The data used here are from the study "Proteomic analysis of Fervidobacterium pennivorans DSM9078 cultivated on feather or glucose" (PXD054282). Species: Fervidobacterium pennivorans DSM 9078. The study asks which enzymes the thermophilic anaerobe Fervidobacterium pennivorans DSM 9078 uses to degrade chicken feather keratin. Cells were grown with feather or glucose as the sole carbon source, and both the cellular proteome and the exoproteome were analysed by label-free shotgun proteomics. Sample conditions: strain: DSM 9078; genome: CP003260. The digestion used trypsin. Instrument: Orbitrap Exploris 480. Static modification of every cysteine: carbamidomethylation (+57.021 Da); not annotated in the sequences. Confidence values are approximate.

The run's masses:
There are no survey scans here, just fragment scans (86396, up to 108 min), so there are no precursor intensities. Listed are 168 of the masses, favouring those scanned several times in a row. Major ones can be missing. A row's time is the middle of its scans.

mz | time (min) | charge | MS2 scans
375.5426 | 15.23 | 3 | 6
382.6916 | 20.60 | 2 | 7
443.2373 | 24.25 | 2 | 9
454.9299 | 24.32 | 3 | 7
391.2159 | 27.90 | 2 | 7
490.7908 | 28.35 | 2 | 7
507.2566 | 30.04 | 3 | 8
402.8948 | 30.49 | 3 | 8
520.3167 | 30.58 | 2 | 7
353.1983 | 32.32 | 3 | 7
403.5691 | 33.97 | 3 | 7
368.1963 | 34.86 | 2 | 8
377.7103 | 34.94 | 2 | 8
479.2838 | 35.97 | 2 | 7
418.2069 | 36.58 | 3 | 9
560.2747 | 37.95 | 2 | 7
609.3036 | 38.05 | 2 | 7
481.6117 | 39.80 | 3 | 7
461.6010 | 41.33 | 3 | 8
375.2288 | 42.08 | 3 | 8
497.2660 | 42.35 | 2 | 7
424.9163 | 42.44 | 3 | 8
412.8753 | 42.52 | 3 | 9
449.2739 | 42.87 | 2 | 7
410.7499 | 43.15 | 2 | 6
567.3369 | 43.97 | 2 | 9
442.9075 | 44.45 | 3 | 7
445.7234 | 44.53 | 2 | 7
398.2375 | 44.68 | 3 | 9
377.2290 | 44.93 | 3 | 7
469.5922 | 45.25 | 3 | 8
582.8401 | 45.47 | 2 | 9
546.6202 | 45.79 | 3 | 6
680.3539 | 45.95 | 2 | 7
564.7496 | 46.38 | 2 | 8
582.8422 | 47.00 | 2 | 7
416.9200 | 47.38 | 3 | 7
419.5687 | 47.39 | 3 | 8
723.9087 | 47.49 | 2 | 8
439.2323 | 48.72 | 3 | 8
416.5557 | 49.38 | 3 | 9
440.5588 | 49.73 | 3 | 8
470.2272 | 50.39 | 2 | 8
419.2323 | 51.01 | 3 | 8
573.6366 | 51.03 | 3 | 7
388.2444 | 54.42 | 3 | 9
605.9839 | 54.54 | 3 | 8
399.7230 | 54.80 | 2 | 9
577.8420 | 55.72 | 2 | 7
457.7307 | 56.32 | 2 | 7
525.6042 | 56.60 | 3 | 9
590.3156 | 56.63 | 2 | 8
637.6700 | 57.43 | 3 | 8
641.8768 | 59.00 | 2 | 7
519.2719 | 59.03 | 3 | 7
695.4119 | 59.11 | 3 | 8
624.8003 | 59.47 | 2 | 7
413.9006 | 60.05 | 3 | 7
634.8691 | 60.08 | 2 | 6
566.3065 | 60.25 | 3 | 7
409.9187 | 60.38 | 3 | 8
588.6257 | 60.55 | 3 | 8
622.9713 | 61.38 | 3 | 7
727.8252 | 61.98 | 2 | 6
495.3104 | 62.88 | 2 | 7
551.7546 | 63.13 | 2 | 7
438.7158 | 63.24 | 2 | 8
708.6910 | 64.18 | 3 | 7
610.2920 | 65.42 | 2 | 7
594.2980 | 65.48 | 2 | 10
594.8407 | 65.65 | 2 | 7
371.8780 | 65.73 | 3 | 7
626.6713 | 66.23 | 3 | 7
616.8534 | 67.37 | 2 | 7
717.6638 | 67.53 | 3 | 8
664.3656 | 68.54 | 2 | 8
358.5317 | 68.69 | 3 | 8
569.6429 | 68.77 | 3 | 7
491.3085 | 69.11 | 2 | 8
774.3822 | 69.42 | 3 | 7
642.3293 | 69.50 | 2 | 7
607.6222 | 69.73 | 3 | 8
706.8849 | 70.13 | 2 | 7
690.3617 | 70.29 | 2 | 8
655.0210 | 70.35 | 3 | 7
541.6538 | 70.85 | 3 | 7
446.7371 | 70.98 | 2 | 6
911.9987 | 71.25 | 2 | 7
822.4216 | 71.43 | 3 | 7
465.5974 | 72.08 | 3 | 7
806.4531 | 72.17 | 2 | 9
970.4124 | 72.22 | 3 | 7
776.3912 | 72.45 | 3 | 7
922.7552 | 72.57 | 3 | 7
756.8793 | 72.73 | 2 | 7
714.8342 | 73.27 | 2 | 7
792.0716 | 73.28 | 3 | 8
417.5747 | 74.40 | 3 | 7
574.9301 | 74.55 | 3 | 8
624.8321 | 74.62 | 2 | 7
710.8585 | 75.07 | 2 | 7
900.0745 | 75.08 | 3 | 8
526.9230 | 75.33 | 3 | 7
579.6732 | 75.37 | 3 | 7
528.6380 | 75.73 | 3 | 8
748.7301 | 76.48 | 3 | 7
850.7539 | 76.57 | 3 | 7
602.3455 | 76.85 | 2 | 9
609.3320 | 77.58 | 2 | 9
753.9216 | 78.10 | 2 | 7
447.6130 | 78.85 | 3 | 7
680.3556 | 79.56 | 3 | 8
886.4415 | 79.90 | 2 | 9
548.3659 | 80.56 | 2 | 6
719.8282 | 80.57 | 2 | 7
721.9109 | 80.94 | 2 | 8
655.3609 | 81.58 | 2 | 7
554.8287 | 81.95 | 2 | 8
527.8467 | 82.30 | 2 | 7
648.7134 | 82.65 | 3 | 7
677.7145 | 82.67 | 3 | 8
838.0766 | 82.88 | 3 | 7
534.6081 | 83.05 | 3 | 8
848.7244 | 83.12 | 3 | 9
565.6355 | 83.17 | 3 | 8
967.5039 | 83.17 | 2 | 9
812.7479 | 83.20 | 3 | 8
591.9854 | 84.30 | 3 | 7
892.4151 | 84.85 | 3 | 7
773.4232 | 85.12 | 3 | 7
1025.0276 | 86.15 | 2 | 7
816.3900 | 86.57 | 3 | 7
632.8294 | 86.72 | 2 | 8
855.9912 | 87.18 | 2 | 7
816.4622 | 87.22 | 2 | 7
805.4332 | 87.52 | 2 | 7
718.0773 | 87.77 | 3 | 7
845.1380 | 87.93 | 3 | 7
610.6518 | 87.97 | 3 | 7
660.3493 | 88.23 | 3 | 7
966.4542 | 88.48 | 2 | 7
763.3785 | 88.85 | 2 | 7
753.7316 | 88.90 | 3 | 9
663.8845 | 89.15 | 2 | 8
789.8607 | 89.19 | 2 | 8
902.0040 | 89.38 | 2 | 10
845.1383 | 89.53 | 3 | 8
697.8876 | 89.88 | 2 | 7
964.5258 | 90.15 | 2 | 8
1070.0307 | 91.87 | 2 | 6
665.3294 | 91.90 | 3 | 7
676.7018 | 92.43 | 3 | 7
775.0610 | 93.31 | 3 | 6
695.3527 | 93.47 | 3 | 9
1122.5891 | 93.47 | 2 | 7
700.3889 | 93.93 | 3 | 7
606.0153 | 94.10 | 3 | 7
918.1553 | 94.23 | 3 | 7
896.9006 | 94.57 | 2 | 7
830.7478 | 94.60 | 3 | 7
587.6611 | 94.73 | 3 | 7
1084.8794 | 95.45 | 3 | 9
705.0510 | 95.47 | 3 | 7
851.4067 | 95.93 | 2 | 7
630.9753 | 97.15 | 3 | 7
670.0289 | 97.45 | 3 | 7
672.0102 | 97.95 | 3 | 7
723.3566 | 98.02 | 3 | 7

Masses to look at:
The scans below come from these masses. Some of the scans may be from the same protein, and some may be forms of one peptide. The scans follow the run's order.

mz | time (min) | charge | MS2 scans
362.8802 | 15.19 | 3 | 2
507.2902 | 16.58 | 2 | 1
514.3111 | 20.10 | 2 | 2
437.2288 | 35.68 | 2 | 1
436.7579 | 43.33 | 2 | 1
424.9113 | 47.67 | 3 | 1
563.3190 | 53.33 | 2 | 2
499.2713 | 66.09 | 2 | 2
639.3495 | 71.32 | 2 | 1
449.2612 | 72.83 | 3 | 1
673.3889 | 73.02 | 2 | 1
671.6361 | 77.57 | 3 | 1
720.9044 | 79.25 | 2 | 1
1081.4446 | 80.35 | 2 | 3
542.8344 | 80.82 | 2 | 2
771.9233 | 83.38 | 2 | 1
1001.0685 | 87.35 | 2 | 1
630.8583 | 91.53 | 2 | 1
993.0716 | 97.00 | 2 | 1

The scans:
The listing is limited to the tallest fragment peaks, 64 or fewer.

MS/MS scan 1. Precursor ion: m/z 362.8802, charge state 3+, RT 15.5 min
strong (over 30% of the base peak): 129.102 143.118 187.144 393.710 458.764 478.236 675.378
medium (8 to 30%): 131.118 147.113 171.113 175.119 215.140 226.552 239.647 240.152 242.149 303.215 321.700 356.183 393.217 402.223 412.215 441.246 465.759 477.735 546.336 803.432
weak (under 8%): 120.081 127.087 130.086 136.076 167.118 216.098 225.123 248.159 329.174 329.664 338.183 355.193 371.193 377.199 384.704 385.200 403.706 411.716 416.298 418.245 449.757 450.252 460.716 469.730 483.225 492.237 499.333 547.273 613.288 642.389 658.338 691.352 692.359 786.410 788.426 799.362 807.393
Putative peptide: GLLQEKDRK (0.99)
Source protein: Glutaredoxin-like domain protein (Ferpe_1186, H9UCN6)
Annotation:
129.102	y1-H2O
130.086	y1-NH3
143.118	a2
147.113	y1
171.113	b2
242.149	LQ internal
303.215	y2
371.193	LQE internal
393.217	y6-H2O 2+
393.710	y6-NH3 2+
402.223	y6 2+
418.245	y3
449.757	y7-H2O 2+
450.252	y7-NH3 2+
458.764	y7 2+
546.336	y4
675.378	y5
786.410	y6-NH3
803.432	y6

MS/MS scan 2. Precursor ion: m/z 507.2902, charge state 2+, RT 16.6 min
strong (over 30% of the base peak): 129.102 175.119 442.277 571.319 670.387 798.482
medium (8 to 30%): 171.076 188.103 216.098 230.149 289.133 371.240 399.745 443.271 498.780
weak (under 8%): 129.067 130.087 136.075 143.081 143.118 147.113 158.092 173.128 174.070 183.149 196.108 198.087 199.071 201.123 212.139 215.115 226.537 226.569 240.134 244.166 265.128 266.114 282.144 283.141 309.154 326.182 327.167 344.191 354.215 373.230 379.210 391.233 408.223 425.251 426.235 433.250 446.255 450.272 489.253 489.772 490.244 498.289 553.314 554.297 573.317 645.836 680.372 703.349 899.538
Putative peptide: NTKVEAPVR (0.99)
Source protein: Uncharacterized protein with conserved CXXC pairs (Ferpe_0970, H9UC37)
Annotation:
158.092	y1-NH3
175.119	y1
188.103	a2
198.087	b2-H2O
199.071	b2-NH3
212.139	TK-H2O internal
216.098	b2
230.149	TK internal
326.182	b3-H2O
327.167	b3-NH3
344.191	b3
354.215	y3-NH3
371.240	y3
391.233	y7-NH3 2+
399.745	y7 2+
425.251	b4-H2O
426.235	b4-NH3
442.277	y4
450.272	y8 2+
498.289	p-H2O 2+
498.780	p-NH3 2+
553.314	y5-H2O
554.297	b5-H2O
571.319	y5
670.387	y6
798.482	y7
899.538	y8

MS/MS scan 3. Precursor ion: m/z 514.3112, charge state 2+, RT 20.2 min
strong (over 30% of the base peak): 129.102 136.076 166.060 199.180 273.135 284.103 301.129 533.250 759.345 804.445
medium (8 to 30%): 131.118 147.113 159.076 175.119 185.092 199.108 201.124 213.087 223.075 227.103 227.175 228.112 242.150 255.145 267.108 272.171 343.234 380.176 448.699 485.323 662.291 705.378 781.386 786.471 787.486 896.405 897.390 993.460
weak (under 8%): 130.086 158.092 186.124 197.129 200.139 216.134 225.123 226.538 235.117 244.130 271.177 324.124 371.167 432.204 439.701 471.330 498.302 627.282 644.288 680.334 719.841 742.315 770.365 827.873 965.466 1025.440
Putative peptide: LQSLDKPVK (0.90)
Source protein: Glutaredoxin-like domain protein (Ferpe_1186, H9UCN6)
Annotation:
129.102	y1-H2O
130.086	y1-NH3
147.113	y1
225.123	b2-NH3
242.150	b2
343.234	y3
471.330	y4
786.471	y7

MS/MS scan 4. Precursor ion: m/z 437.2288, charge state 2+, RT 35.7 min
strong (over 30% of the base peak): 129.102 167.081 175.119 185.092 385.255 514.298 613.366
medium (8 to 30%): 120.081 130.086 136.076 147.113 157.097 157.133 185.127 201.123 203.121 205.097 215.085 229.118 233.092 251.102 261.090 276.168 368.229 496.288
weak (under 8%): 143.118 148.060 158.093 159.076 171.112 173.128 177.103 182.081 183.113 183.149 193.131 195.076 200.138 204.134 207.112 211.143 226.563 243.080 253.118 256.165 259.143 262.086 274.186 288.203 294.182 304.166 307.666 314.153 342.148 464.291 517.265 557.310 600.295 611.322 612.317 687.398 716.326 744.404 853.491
Putative peptide: EMVEPLR (0.99)
Source protein: Uncharacterized protein with conserved CXXC pairs (Ferpe_0970, H9UC37)
Annotation:
158.093	y1-NH3
175.119	y1
233.092	a2
243.080	b2-H2O
261.090	b2
288.203	y2
342.148	b3-H2O
368.229	y3-NH3
385.255	y3
496.288	y4-H2O
514.298	y4
613.366	y5
744.404	y6

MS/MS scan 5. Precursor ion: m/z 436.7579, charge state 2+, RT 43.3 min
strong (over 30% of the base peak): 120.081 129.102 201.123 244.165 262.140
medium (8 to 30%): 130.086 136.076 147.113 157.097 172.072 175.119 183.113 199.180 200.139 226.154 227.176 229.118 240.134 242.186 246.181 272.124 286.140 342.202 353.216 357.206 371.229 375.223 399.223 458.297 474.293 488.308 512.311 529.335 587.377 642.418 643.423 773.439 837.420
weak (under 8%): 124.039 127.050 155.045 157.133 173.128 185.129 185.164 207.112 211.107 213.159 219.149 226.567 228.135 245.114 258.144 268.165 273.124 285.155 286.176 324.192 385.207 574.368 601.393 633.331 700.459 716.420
Putative peptide: VGDIIIKD (0.99)
Source protein: Uncharacterized protein with conserved CXXC pairs (Ferpe_0970, H9UC37)
Annotation:
129.102	a2
157.097	b2
245.114	y2-NH3
262.140	y2
272.124	b3
286.140	GDI internal
342.202	DII internal
375.223	y3
385.207	b4
399.223	GDII internal
488.308	y4
601.393	y5
716.420	y6
773.439	y7

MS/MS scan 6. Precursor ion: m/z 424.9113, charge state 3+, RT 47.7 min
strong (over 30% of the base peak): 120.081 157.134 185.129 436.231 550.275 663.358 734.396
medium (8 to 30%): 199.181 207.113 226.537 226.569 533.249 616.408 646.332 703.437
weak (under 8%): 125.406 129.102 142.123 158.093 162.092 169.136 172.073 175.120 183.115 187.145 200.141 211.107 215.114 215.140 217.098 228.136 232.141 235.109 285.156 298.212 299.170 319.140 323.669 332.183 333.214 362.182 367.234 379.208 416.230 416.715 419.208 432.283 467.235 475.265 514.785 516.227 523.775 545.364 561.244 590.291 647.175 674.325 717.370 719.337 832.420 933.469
Putative peptide: LILTLEDGKDR (0.85)
Source protein: Glutaredoxin-like domain protein (Ferpe_1186, H9UCN6)
Annotation:
158.093	y1-NH3
175.120	y1
199.181	a2
416.715	y7 2+
467.235	y8 2+
475.265	y4
523.775	y9 2+
590.291	y5
719.337	y6
832.420	y7
933.469	y8

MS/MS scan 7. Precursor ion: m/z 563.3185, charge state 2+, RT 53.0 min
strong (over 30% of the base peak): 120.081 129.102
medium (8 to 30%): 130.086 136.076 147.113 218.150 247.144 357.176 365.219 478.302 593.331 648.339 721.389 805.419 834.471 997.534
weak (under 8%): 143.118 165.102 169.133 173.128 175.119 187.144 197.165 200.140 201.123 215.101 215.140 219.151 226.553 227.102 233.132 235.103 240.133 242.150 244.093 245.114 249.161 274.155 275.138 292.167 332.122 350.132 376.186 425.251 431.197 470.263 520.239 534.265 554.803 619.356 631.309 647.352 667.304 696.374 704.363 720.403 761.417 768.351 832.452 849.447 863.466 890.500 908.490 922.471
Putative peptide: KYLQDLFAK (0.99)
Source protein: Glutaredoxin-like domain protein (Ferpe_1186, H9UCN6)
Annotation:
120.081	F immonium
129.102	y1-H2O
130.086	y1-NH3
136.076	Y immonium
147.113	y1
200.140	y2-H2O
201.123	y2-NH3
218.150	y2
242.150	LQ internal
244.093	QD internal
274.155	b2-H2O
275.138	b2-NH3
292.167	b2
357.176	LQD internal
365.219	y3
376.186	DLF internal
470.263	LQDL internal
478.302	y4
520.239	YLQD internal
554.803	p-NH3 2+
593.331	y5
631.309	b5-NH3
648.339	b5
704.363	y6-NH3
721.389	y6
761.417	b6
834.471	y7
908.490	b7
997.534	y8

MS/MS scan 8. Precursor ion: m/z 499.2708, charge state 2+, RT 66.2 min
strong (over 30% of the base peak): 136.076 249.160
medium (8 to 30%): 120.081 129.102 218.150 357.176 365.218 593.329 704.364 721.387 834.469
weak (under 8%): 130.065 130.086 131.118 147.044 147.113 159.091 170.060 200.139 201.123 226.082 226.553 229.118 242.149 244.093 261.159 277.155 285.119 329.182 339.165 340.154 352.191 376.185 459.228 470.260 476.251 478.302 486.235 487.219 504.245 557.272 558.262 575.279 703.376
Relative to scan 7, this peptide measures about 128.10 Da lighter. The peaks in common include that scan's y1, y2, y3, y4, y5, y6 and y7.
Putative peptide: YLQDLFAK (0.99)
Source protein: Glutaredoxin-like domain protein (Ferpe_1186, H9UCN6)
Annotation:
120.081	F immonium
129.102	y1-H2O
130.086	y1-NH3
136.076	Y immonium
147.113	y1
200.139	y2-H2O
201.123	y2-NH3
218.150	y2
229.118	DL internal
242.149	LQ internal
244.093	QD internal
249.160	a2
261.159	LF internal
277.155	b2
352.191	y6-H2O 2+
357.176	LQD internal
365.218	y3
376.185	DLF internal
470.260	LQDL internal
478.302	y4
504.245	QDLF internal
593.329	y5
703.376	y6-H2O
704.364	y6-NH3
721.387	y6
834.469	y7

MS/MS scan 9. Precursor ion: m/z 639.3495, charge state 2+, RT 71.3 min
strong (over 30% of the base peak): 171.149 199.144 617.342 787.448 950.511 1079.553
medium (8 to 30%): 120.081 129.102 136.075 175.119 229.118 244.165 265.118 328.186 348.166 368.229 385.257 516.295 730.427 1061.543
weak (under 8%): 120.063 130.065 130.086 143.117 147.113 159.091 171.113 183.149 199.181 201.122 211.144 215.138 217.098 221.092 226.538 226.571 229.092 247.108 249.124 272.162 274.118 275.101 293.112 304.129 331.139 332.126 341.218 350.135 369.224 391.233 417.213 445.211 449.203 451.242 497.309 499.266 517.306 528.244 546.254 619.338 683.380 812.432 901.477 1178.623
Putative peptide: VVEYGLTMPLR (0.99)
Source protein: Major Facilitator Superfamily transporter (Ferpe_0196, H9UA04)
Annotation:
136.075	Y immonium
143.117	GL-CO internal
171.113	GL internal
171.149	a2
175.119	y1
183.149	PL-CO internal
199.144	b2
201.122	VE-CO internal
211.144	PL internal
215.138	LT internal
221.092	YG internal
229.118	VE internal
265.118	EY-CO internal
272.162	GLT internal
275.101	EY-H2O internal
293.112	EY internal
328.186	b3
332.126	EYG-H2O internal
350.135	EYG internal
368.229	y3-NH3
385.257	y3
449.203	VEYG internal
499.266	y4-NH3
516.295	y4
617.342	y5
730.427	y6
787.448	y7
950.511	y8
1061.543	y9-H2O
1079.553	y9
1178.623	y10

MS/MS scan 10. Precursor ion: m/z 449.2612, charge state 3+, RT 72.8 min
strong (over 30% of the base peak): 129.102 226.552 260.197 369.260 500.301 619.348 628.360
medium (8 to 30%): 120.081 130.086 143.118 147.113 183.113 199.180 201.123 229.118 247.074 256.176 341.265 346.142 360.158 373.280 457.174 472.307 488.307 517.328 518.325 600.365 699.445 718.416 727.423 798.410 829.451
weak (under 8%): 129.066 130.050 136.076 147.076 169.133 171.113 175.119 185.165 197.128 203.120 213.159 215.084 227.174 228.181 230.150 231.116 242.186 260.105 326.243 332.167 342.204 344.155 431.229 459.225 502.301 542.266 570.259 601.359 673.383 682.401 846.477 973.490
Putative peptide: RVIMQVMDILK (0.99)
Source protein: Uncharacterized protein with conserved CXXC pairs (Ferpe_0970, H9UC37)
Annotation:
120.081	b2-NH3 2+
129.102	y1-H2O
130.086	y1-NH3
147.113	y1
185.165	VI-CO internal
199.180	IL-CO internal
201.123	DI-CO internal
203.120	VM-CO internal
213.159	VI internal
227.174	IL internal
228.181	a2
229.118	DI internal
231.116	VM internal
242.186	y2-H2O
247.074	MD internal
256.176	b2
260.105	MQ internal
260.197	y2
341.265	a3
342.204	DIL internal
346.142	VMD internal
360.158	MDI internal
369.260	b3
373.280	y3
459.225	VMDI internal
472.307	a4
488.307	y4
500.301	b4
600.365	a5
619.348	y5
628.360	b5
673.383	p 2+
718.416	y6
727.423	b6
829.451	y7-NH3
846.477	y7
973.490	b8

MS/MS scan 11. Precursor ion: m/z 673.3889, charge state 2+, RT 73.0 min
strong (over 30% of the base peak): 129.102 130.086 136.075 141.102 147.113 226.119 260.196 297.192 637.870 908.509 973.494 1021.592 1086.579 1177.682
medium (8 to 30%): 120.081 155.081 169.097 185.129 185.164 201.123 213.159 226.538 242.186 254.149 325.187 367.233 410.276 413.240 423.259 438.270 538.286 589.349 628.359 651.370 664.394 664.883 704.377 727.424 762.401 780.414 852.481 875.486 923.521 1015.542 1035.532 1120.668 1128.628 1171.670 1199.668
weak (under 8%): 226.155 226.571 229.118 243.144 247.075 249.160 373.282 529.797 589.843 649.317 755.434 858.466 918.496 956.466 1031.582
The same neutral mass as scan 10, at another charge and at about the same time. The peaks in common include scan 10's b5, b6, b8, y1, y2 and y3.
Putative peptide: RVIMQVMDILK (0.99)
Source protein: Uncharacterized protein with conserved CXXC pairs (Ferpe_0970, H9UC37)
Annotation:
129.102	y1-H2O
130.086	y1-NH3
147.113	y1
242.186	y2-H2O
260.196	y2
373.282	y3
628.359	b5
727.424	b6
858.466	b7
956.466	b8-NH3
973.494	b8
1086.579	b9
1171.670	a10
1199.668	b10

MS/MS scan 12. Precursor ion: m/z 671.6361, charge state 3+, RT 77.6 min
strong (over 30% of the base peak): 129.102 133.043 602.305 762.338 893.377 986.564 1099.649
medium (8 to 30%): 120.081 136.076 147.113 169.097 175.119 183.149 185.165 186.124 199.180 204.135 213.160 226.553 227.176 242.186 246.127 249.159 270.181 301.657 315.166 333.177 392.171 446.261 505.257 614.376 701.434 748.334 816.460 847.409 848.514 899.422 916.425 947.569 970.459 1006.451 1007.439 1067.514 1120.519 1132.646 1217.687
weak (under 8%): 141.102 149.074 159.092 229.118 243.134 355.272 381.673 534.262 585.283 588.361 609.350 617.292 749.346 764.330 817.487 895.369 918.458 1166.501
Putative peptide: MKVEEMVCIMCPLGCR (0.98)
Source protein: Uncharacterized protein with conserved CXXC pairs (Ferpe_0970, H9UC37)
Annotation:
133.043	C(cam) immonium
175.119	y1
301.657	y5 2+
381.673	y6 2+
392.171	y3
505.257	y4
585.283	y5-NH3
602.305	y5
617.292	b5
748.334	b6
762.338	y6
847.409	b7
893.377	y7
1006.451	y8
1007.439	b8
1120.519	b9
1166.501	y9

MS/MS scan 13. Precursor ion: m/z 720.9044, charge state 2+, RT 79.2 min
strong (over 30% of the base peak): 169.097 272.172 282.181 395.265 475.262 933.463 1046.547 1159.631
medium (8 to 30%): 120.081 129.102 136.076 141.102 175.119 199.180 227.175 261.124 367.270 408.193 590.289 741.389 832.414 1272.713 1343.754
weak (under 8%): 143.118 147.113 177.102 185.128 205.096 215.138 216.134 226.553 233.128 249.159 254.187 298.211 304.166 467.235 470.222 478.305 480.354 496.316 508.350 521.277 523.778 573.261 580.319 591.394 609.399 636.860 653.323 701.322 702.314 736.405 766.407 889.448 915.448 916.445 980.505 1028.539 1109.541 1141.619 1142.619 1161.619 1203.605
Against scan 6, the neutral mass is about 168.08 Da heavier. Shared peaks include scan 6's y1, y4, y5, y7, y8, y8 2+ and y9 2+.
Putative peptide: PALILTLEDGKDR (0.99)
Source protein: Glutaredoxin-like domain protein (Ferpe_1186, H9UCN6)
Annotation:
141.102	a2
169.097	b2
175.119	y1
185.128	AL internal
199.180	LI-CO internal
215.138	LT internal
227.175	LI internal
254.187	a3
282.181	b3
298.211	ALI internal
367.270	a4
395.265	b4
467.235	y8 2+
475.262	y4
480.354	a5
508.350	b5
523.778	y9 2+
573.261	y5-NH3
580.319	y10 2+
590.289	y5
609.399	b6
636.860	y11 2+
701.322	y6-H2O
832.414	y7
915.448	y8-H2O
916.445	y8-H2O M+1
933.463	y8
1028.539	y9-H2O
1046.547	y9
1141.619	y10-H2O
1142.619	y10-H2O M+1
1159.631	y10
1272.713	y11
1343.754	y12

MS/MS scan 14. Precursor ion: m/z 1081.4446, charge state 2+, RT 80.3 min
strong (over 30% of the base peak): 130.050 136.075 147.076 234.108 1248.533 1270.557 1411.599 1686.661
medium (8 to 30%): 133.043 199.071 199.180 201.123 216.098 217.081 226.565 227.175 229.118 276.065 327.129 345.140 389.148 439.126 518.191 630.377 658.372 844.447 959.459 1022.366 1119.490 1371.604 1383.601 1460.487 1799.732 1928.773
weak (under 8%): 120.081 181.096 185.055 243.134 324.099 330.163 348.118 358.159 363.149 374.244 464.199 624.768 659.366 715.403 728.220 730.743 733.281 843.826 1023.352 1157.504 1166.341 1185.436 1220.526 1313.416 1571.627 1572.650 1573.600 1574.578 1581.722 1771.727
Putative peptide: LIFFHGEDCEYCDLESQ (0.99)
Source protein: Glutaredoxin-like domain protein (Ferpe_1186, H9UCN6)
Annotation:
120.081	F immonium
130.050	y1-NH3
133.043	C(cam) immonium
136.075	Y immonium
147.076	y1
199.180	a2
201.123	DL-CO internal
216.098	y2-H2O
217.081	y2-NH3
227.175	b2
229.118	DL internal
234.108	y2
243.134	LE internal
276.065	DC internal
324.099	YC internal
330.163	LES internal
345.140	y3-H2O
358.159	DLE internal
363.149	y3
374.244	b3
389.148	CDL internal
439.126	YCD internal
518.191	CDLE internal
624.768	b10 2+
630.377	a5
658.372	b5
733.281	y6-H2O
843.826	b13 2+
959.459	b8
1119.490	b9
1248.533	b10
1383.601	a11
1411.599	b11
1571.627	b12
1686.661	b13
1799.732	b14
1928.773	b15

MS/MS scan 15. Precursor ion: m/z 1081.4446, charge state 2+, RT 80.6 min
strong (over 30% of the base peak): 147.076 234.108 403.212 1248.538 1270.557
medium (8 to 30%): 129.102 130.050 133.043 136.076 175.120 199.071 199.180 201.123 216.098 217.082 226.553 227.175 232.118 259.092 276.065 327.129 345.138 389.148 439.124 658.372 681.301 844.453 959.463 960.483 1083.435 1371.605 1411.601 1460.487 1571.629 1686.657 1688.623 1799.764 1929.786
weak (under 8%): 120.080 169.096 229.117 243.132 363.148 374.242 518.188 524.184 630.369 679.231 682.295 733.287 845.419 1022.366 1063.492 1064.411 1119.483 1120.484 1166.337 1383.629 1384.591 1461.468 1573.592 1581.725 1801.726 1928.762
The same precursor as scan 14 and at about the same time. Recurring here: that scan's b9, b10, b11, b12, b13, y1, y2 and y3.
Putative peptide: LIFFHGEDCEYCDLESQ (0.99)
Source protein: Glutaredoxin-like domain protein (Ferpe_1186, H9UCN6)
Annotation:
120.080	F immonium
130.050	y1-NH3
133.043	C(cam) immonium
136.076	Y immonium
147.076	y1
199.180	a2
201.123	DL-CO internal
216.098	y2-H2O
217.082	y2-NH3
227.175	b2
229.117	DL internal
234.108	y2
243.132	LE internal
276.065	DC internal
345.138	y3-H2O
363.148	y3
374.242	b3
389.148	CDL internal
518.188	CDLE internal
658.372	b5
733.287	y6-H2O
959.463	b8
1119.483	b9
1120.484	b9 M+1
1248.538	b10
1411.601	b11
1571.629	b12
1686.657	b13

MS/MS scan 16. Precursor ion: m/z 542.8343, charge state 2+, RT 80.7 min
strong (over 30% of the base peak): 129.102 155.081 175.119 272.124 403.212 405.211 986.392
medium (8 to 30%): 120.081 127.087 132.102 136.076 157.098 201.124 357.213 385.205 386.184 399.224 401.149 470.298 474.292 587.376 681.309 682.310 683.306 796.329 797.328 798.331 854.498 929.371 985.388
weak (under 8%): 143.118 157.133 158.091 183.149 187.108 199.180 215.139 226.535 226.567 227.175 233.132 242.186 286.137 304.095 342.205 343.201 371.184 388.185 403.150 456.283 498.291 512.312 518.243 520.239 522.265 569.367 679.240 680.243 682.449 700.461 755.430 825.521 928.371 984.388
Relative to scan 5, this peptide measures about 212.15 Da heavier. The peaks in common include that scan's b2, b3 and b4. Moved by the same mass: that scan's y2 to 474.292 (y4 here), y3 to 587.376 (y5 here), y4 to 700.461 (y6 here).
Putative peptide: VGDIIIKDVL (0.99)
Source protein: Uncharacterized protein with conserved CXXC pairs (Ferpe_0970, H9UC37)
Annotation:
129.102	a2
132.102	y1
157.098	b2
272.124	b3
357.213	a4
385.205	b4
456.283	y4-H2O
470.298	a5
474.292	y4
498.291	b5
569.367	y5-H2O
587.376	y5
682.449	y6-H2O
700.461	y6
854.498	b8

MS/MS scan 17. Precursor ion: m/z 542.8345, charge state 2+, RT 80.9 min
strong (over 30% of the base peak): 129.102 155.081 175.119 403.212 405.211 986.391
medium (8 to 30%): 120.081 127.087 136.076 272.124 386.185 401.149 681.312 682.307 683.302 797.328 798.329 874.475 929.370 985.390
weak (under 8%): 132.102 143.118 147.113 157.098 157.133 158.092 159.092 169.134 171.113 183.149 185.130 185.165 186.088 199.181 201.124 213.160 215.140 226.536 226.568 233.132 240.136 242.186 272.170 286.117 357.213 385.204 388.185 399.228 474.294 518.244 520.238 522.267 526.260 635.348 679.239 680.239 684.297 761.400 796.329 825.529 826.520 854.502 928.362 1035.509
Same precursor as scan 16 and at about the same time. The peaks in common include that scan's b2, b3, b4, b8, y1 and y4.
Putative peptide: VGDIIIKDVL (0.75)
Source protein: Uncharacterized protein with conserved CXXC pairs (Ferpe_0970, H9UC37), if the peptide is right
Annotation:
129.102	a2
132.102	y1
157.098	b2
213.160	y2-H2O
272.124	b3
357.213	a4
385.204	b4
474.294	y4
854.502	b8

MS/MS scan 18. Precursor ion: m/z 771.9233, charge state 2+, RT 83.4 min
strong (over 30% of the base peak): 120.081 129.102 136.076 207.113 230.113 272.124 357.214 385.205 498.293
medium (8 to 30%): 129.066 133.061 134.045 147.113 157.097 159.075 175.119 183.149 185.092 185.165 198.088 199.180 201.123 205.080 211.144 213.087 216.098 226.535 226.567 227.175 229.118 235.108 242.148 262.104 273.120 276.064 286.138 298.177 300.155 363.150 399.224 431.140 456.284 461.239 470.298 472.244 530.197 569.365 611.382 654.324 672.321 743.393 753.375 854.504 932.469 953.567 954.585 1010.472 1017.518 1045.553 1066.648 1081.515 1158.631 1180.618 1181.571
Compared with scan 16, this peptide measures about 458.18 Da heavier. Recurring here: scan 16's b2, b3, b4, b5 and b8. Shifted by that mass: that scan's y4 to 932.469 (y9 here), y5 to 1045.553 (y10 here), y6 to 1158.631 (y11 here).
Putative peptide: VGDIIIKDVLNTGAD (0.99)
Source protein: Uncharacterized protein with conserved CXXC pairs (Ferpe_0970, H9UC37)
Annotation:
129.102	a2
134.045	y1
157.097	b2
205.080	y2
230.113	TGA internal
262.104	y3
272.124	b3
273.120	NTG internal
286.138	GDI internal
357.214	a4
363.150	y4
385.205	b4
399.224	GDII internal
456.284	IKDV internal
470.298	a5
498.293	b5
611.382	b6
672.321	y7-NH3
854.504	b8
932.469	y9
953.567	b9
1045.553	y10
1066.648	b10
1158.631	y11

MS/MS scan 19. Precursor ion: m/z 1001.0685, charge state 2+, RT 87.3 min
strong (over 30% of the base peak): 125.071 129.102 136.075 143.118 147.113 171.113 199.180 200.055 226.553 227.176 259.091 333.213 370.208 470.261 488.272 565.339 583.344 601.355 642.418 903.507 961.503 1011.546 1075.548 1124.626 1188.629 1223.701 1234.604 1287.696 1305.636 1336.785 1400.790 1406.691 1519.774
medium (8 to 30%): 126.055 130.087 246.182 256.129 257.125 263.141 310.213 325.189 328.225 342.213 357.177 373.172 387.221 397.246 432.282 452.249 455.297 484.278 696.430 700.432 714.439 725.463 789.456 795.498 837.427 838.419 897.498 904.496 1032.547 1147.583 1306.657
Putative peptide: ILTSSVLVLNGDM(ox)PLVSVK (0.99)
Source protein: Uncharacterized protein with conserved CXXC pairs (Ferpe_0970, H9UC37)
Annotation:
129.102	y1-H2O
130.087	y1-NH3
147.113	y1
199.180	a2
227.176	b2
246.182	y2
310.213	b3-H2O
328.225	b3
333.213	y3
387.221	SSVL internal
397.246	b4-H2O
432.282	y4
484.278	b5-H2O
583.344	b6-H2O
601.355	b6
642.418	y6
696.430	b7-H2O
714.439	b7
789.456	y7
795.498	b8-H2O
897.498	y9-CH4SO
961.503	y9
1011.546	y10-CH4SO
1075.548	y10
1124.626	y11-CH4SO
1188.629	y11
1223.701	y12-CH4SO
1287.696	y12
1336.785	y13-CH4SO
1400.790	y13

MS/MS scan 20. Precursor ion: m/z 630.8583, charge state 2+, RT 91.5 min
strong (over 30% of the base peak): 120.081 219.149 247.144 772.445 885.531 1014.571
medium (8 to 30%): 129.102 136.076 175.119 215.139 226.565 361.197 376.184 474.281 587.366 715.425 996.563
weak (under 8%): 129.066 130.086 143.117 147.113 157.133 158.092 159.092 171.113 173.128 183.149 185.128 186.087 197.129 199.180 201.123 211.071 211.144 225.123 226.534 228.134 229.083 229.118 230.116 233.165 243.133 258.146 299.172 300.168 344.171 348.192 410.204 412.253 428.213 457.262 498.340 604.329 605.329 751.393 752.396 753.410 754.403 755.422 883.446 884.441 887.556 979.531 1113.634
Putative peptide: FVEIGQILWR (0.99)
Source protein: Major Facilitator Superfamily transporter (Ferpe_0196, H9UA04)
Annotation:
120.081	F immonium
143.117	IG-CO internal
158.092	y1-NH3
159.092	W immonium
171.113	IG internal
175.119	y1
186.087	GQ internal
201.123	VE-CO internal
215.139	EI-CO internal
219.149	a2
225.123	EI-H2O internal
229.118	VE internal
243.133	EI internal
247.144	b2
299.172	IGQ internal
300.168	LW internal
344.171	y2-NH3
348.192	a3
361.197	y2
376.184	b3
412.253	IGQI internal
428.213	EIGQ internal
474.281	y3
587.366	y4
715.425	y5
755.422	y6-NH3
772.445	y6
885.531	y7
996.563	y8-H2O
1014.571	y8
1113.634	y9

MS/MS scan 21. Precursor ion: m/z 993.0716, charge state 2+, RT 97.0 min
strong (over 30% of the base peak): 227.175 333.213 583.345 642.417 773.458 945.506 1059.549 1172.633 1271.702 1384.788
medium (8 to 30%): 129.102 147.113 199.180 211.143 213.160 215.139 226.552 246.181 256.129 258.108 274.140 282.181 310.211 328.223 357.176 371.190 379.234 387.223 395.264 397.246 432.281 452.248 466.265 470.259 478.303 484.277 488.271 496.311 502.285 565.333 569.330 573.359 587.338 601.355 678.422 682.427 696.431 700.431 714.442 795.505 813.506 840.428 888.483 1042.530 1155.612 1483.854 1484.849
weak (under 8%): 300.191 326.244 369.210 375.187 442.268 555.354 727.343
Relative to scan 19, the neutral mass is about 15.99 Da lighter. The peaks in common include scan 19's b3, b6, b7, y1, y2, y3, y4 and y6. Moved by the same mass: that scan's y7 to 773.458, y9 to 945.506, y10 to 1059.549, y11 to 1172.633, y12 to 1271.702.
Putative peptide: ILTSSVLVLNGDMPLVSVK (0.99)
Source protein: Uncharacterized protein with conserved CXXC pairs (Ferpe_0970, H9UC37)
Annotation:
129.102	y1-H2O
147.113	y1
199.180	a2
211.143	PL internal
213.160	VL internal
215.139	LT internal
227.175	b2
246.181	y2
256.129	SSV-H2O internal
274.140	SSV internal
282.181	SVL-H2O internal
300.191	SVL internal
310.211	b3-H2O
326.244	LVL internal
328.223	b3
333.213	y3
375.187	TSSV internal
387.223	SSVL internal
397.246	b4-H2O
432.281	y4
484.277	b5-H2O
496.311	PLVSV internal
502.285	b5
573.359	a6
583.345	b6-H2O
601.355	b6
642.417	y6
696.431	b7-H2O
714.442	b7
773.458	y7
813.506	b8
888.483	y8
945.506	y9
1042.530	y10-NH3
1059.549	y10
1155.612	y11-NH3
1172.633	y11
1271.702	y12
1384.788	y13
1483.854	y14
1484.849	y14 M+1

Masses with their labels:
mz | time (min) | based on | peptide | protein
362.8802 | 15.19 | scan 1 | GLLQEKDRK | Glutaredoxin-like domain protein (H9UCN6)
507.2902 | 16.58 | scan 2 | NTKVEAPVR | Uncharacterized protein with conserved CXXC pairs (H9UC37)
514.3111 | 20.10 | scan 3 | LQSLDKPVK | Glutaredoxin-like domain protein (H9UCN6)
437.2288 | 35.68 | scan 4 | EMVEPLR | Uncharacterized protein with conserved CXXC pairs (H9UC37)
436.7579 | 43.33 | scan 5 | VGDIIIKD | Uncharacterized protein with conserved CXXC pairs (H9UC37)
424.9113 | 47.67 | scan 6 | LILTLEDGKDR | Glutaredoxin-like domain protein (H9UCN6)
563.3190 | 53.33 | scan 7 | KYLQDLFAK | Glutaredoxin-like domain protein (H9UCN6)
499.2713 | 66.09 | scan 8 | YLQDLFAK | Glutaredoxin-like domain protein (H9UCN6)
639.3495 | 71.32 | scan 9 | VVEYGLTMPLR | Major Facilitator Superfamily transporter (H9UA04)
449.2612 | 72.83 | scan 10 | RVIMQVMDILK | Uncharacterized protein with conserved CXXC pairs (H9UC37)
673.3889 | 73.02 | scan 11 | RVIMQVMDILK | Uncharacterized protein with conserved CXXC pairs (H9UC37)
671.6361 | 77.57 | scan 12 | MKVEEMVCIMCPLGCR | Uncharacterized protein with conserved CXXC pairs (H9UC37)
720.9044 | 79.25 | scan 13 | PALILTLEDGKDR | Glutaredoxin-like domain protein (H9UCN6)
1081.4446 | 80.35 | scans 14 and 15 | LIFFHGEDCEYCDLESQ | Glutaredoxin-like domain protein (H9UCN6)
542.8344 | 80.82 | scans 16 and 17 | VGDIIIKDVL | Uncharacterized protein with conserved CXXC pairs (H9UC37)
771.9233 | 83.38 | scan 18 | VGDIIIKDVLNTGAD | Uncharacterized protein with conserved CXXC pairs (H9UC37)
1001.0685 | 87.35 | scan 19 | ILTSSVLVLNGDM(ox)PLVSVK | Uncharacterized protein with conserved CXXC pairs (H9UC37)
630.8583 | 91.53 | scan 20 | FVEIGQILWR | Major Facilitator Superfamily transporter (H9UA04)
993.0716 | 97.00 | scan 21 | ILTSSVLVLNGDMPLVSVK | Uncharacterized protein with conserved CXXC pairs (H9UC37)

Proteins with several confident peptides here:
- Scans 1, 3, 6, 7, 8, 13, 14 and 15: 7 peptides of Glutaredoxin-like domain protein (Ferpe_1186, H9UCN6). These scans cover residues 2-18, 26-42, 75-87 and 126-134 of its 216 residues.
- Scans 2, 4, 5, 10, 11, 12, 16, 18, 19 and 21: 8 peptides of Uncharacterized protein with conserved CXXC pairs (Ferpe_0970, H9UC37). These scans cover residues 1-16, 44-69 and 77-111 of its 127 residues. Scan 17 may belong here too.
- Scans 9 and 20: 2 peptides of Major Facilitator Superfamily transporter (Ferpe_0196, H9UA04). These scans cover residues 206-216 and 419-428 of its 432 residues.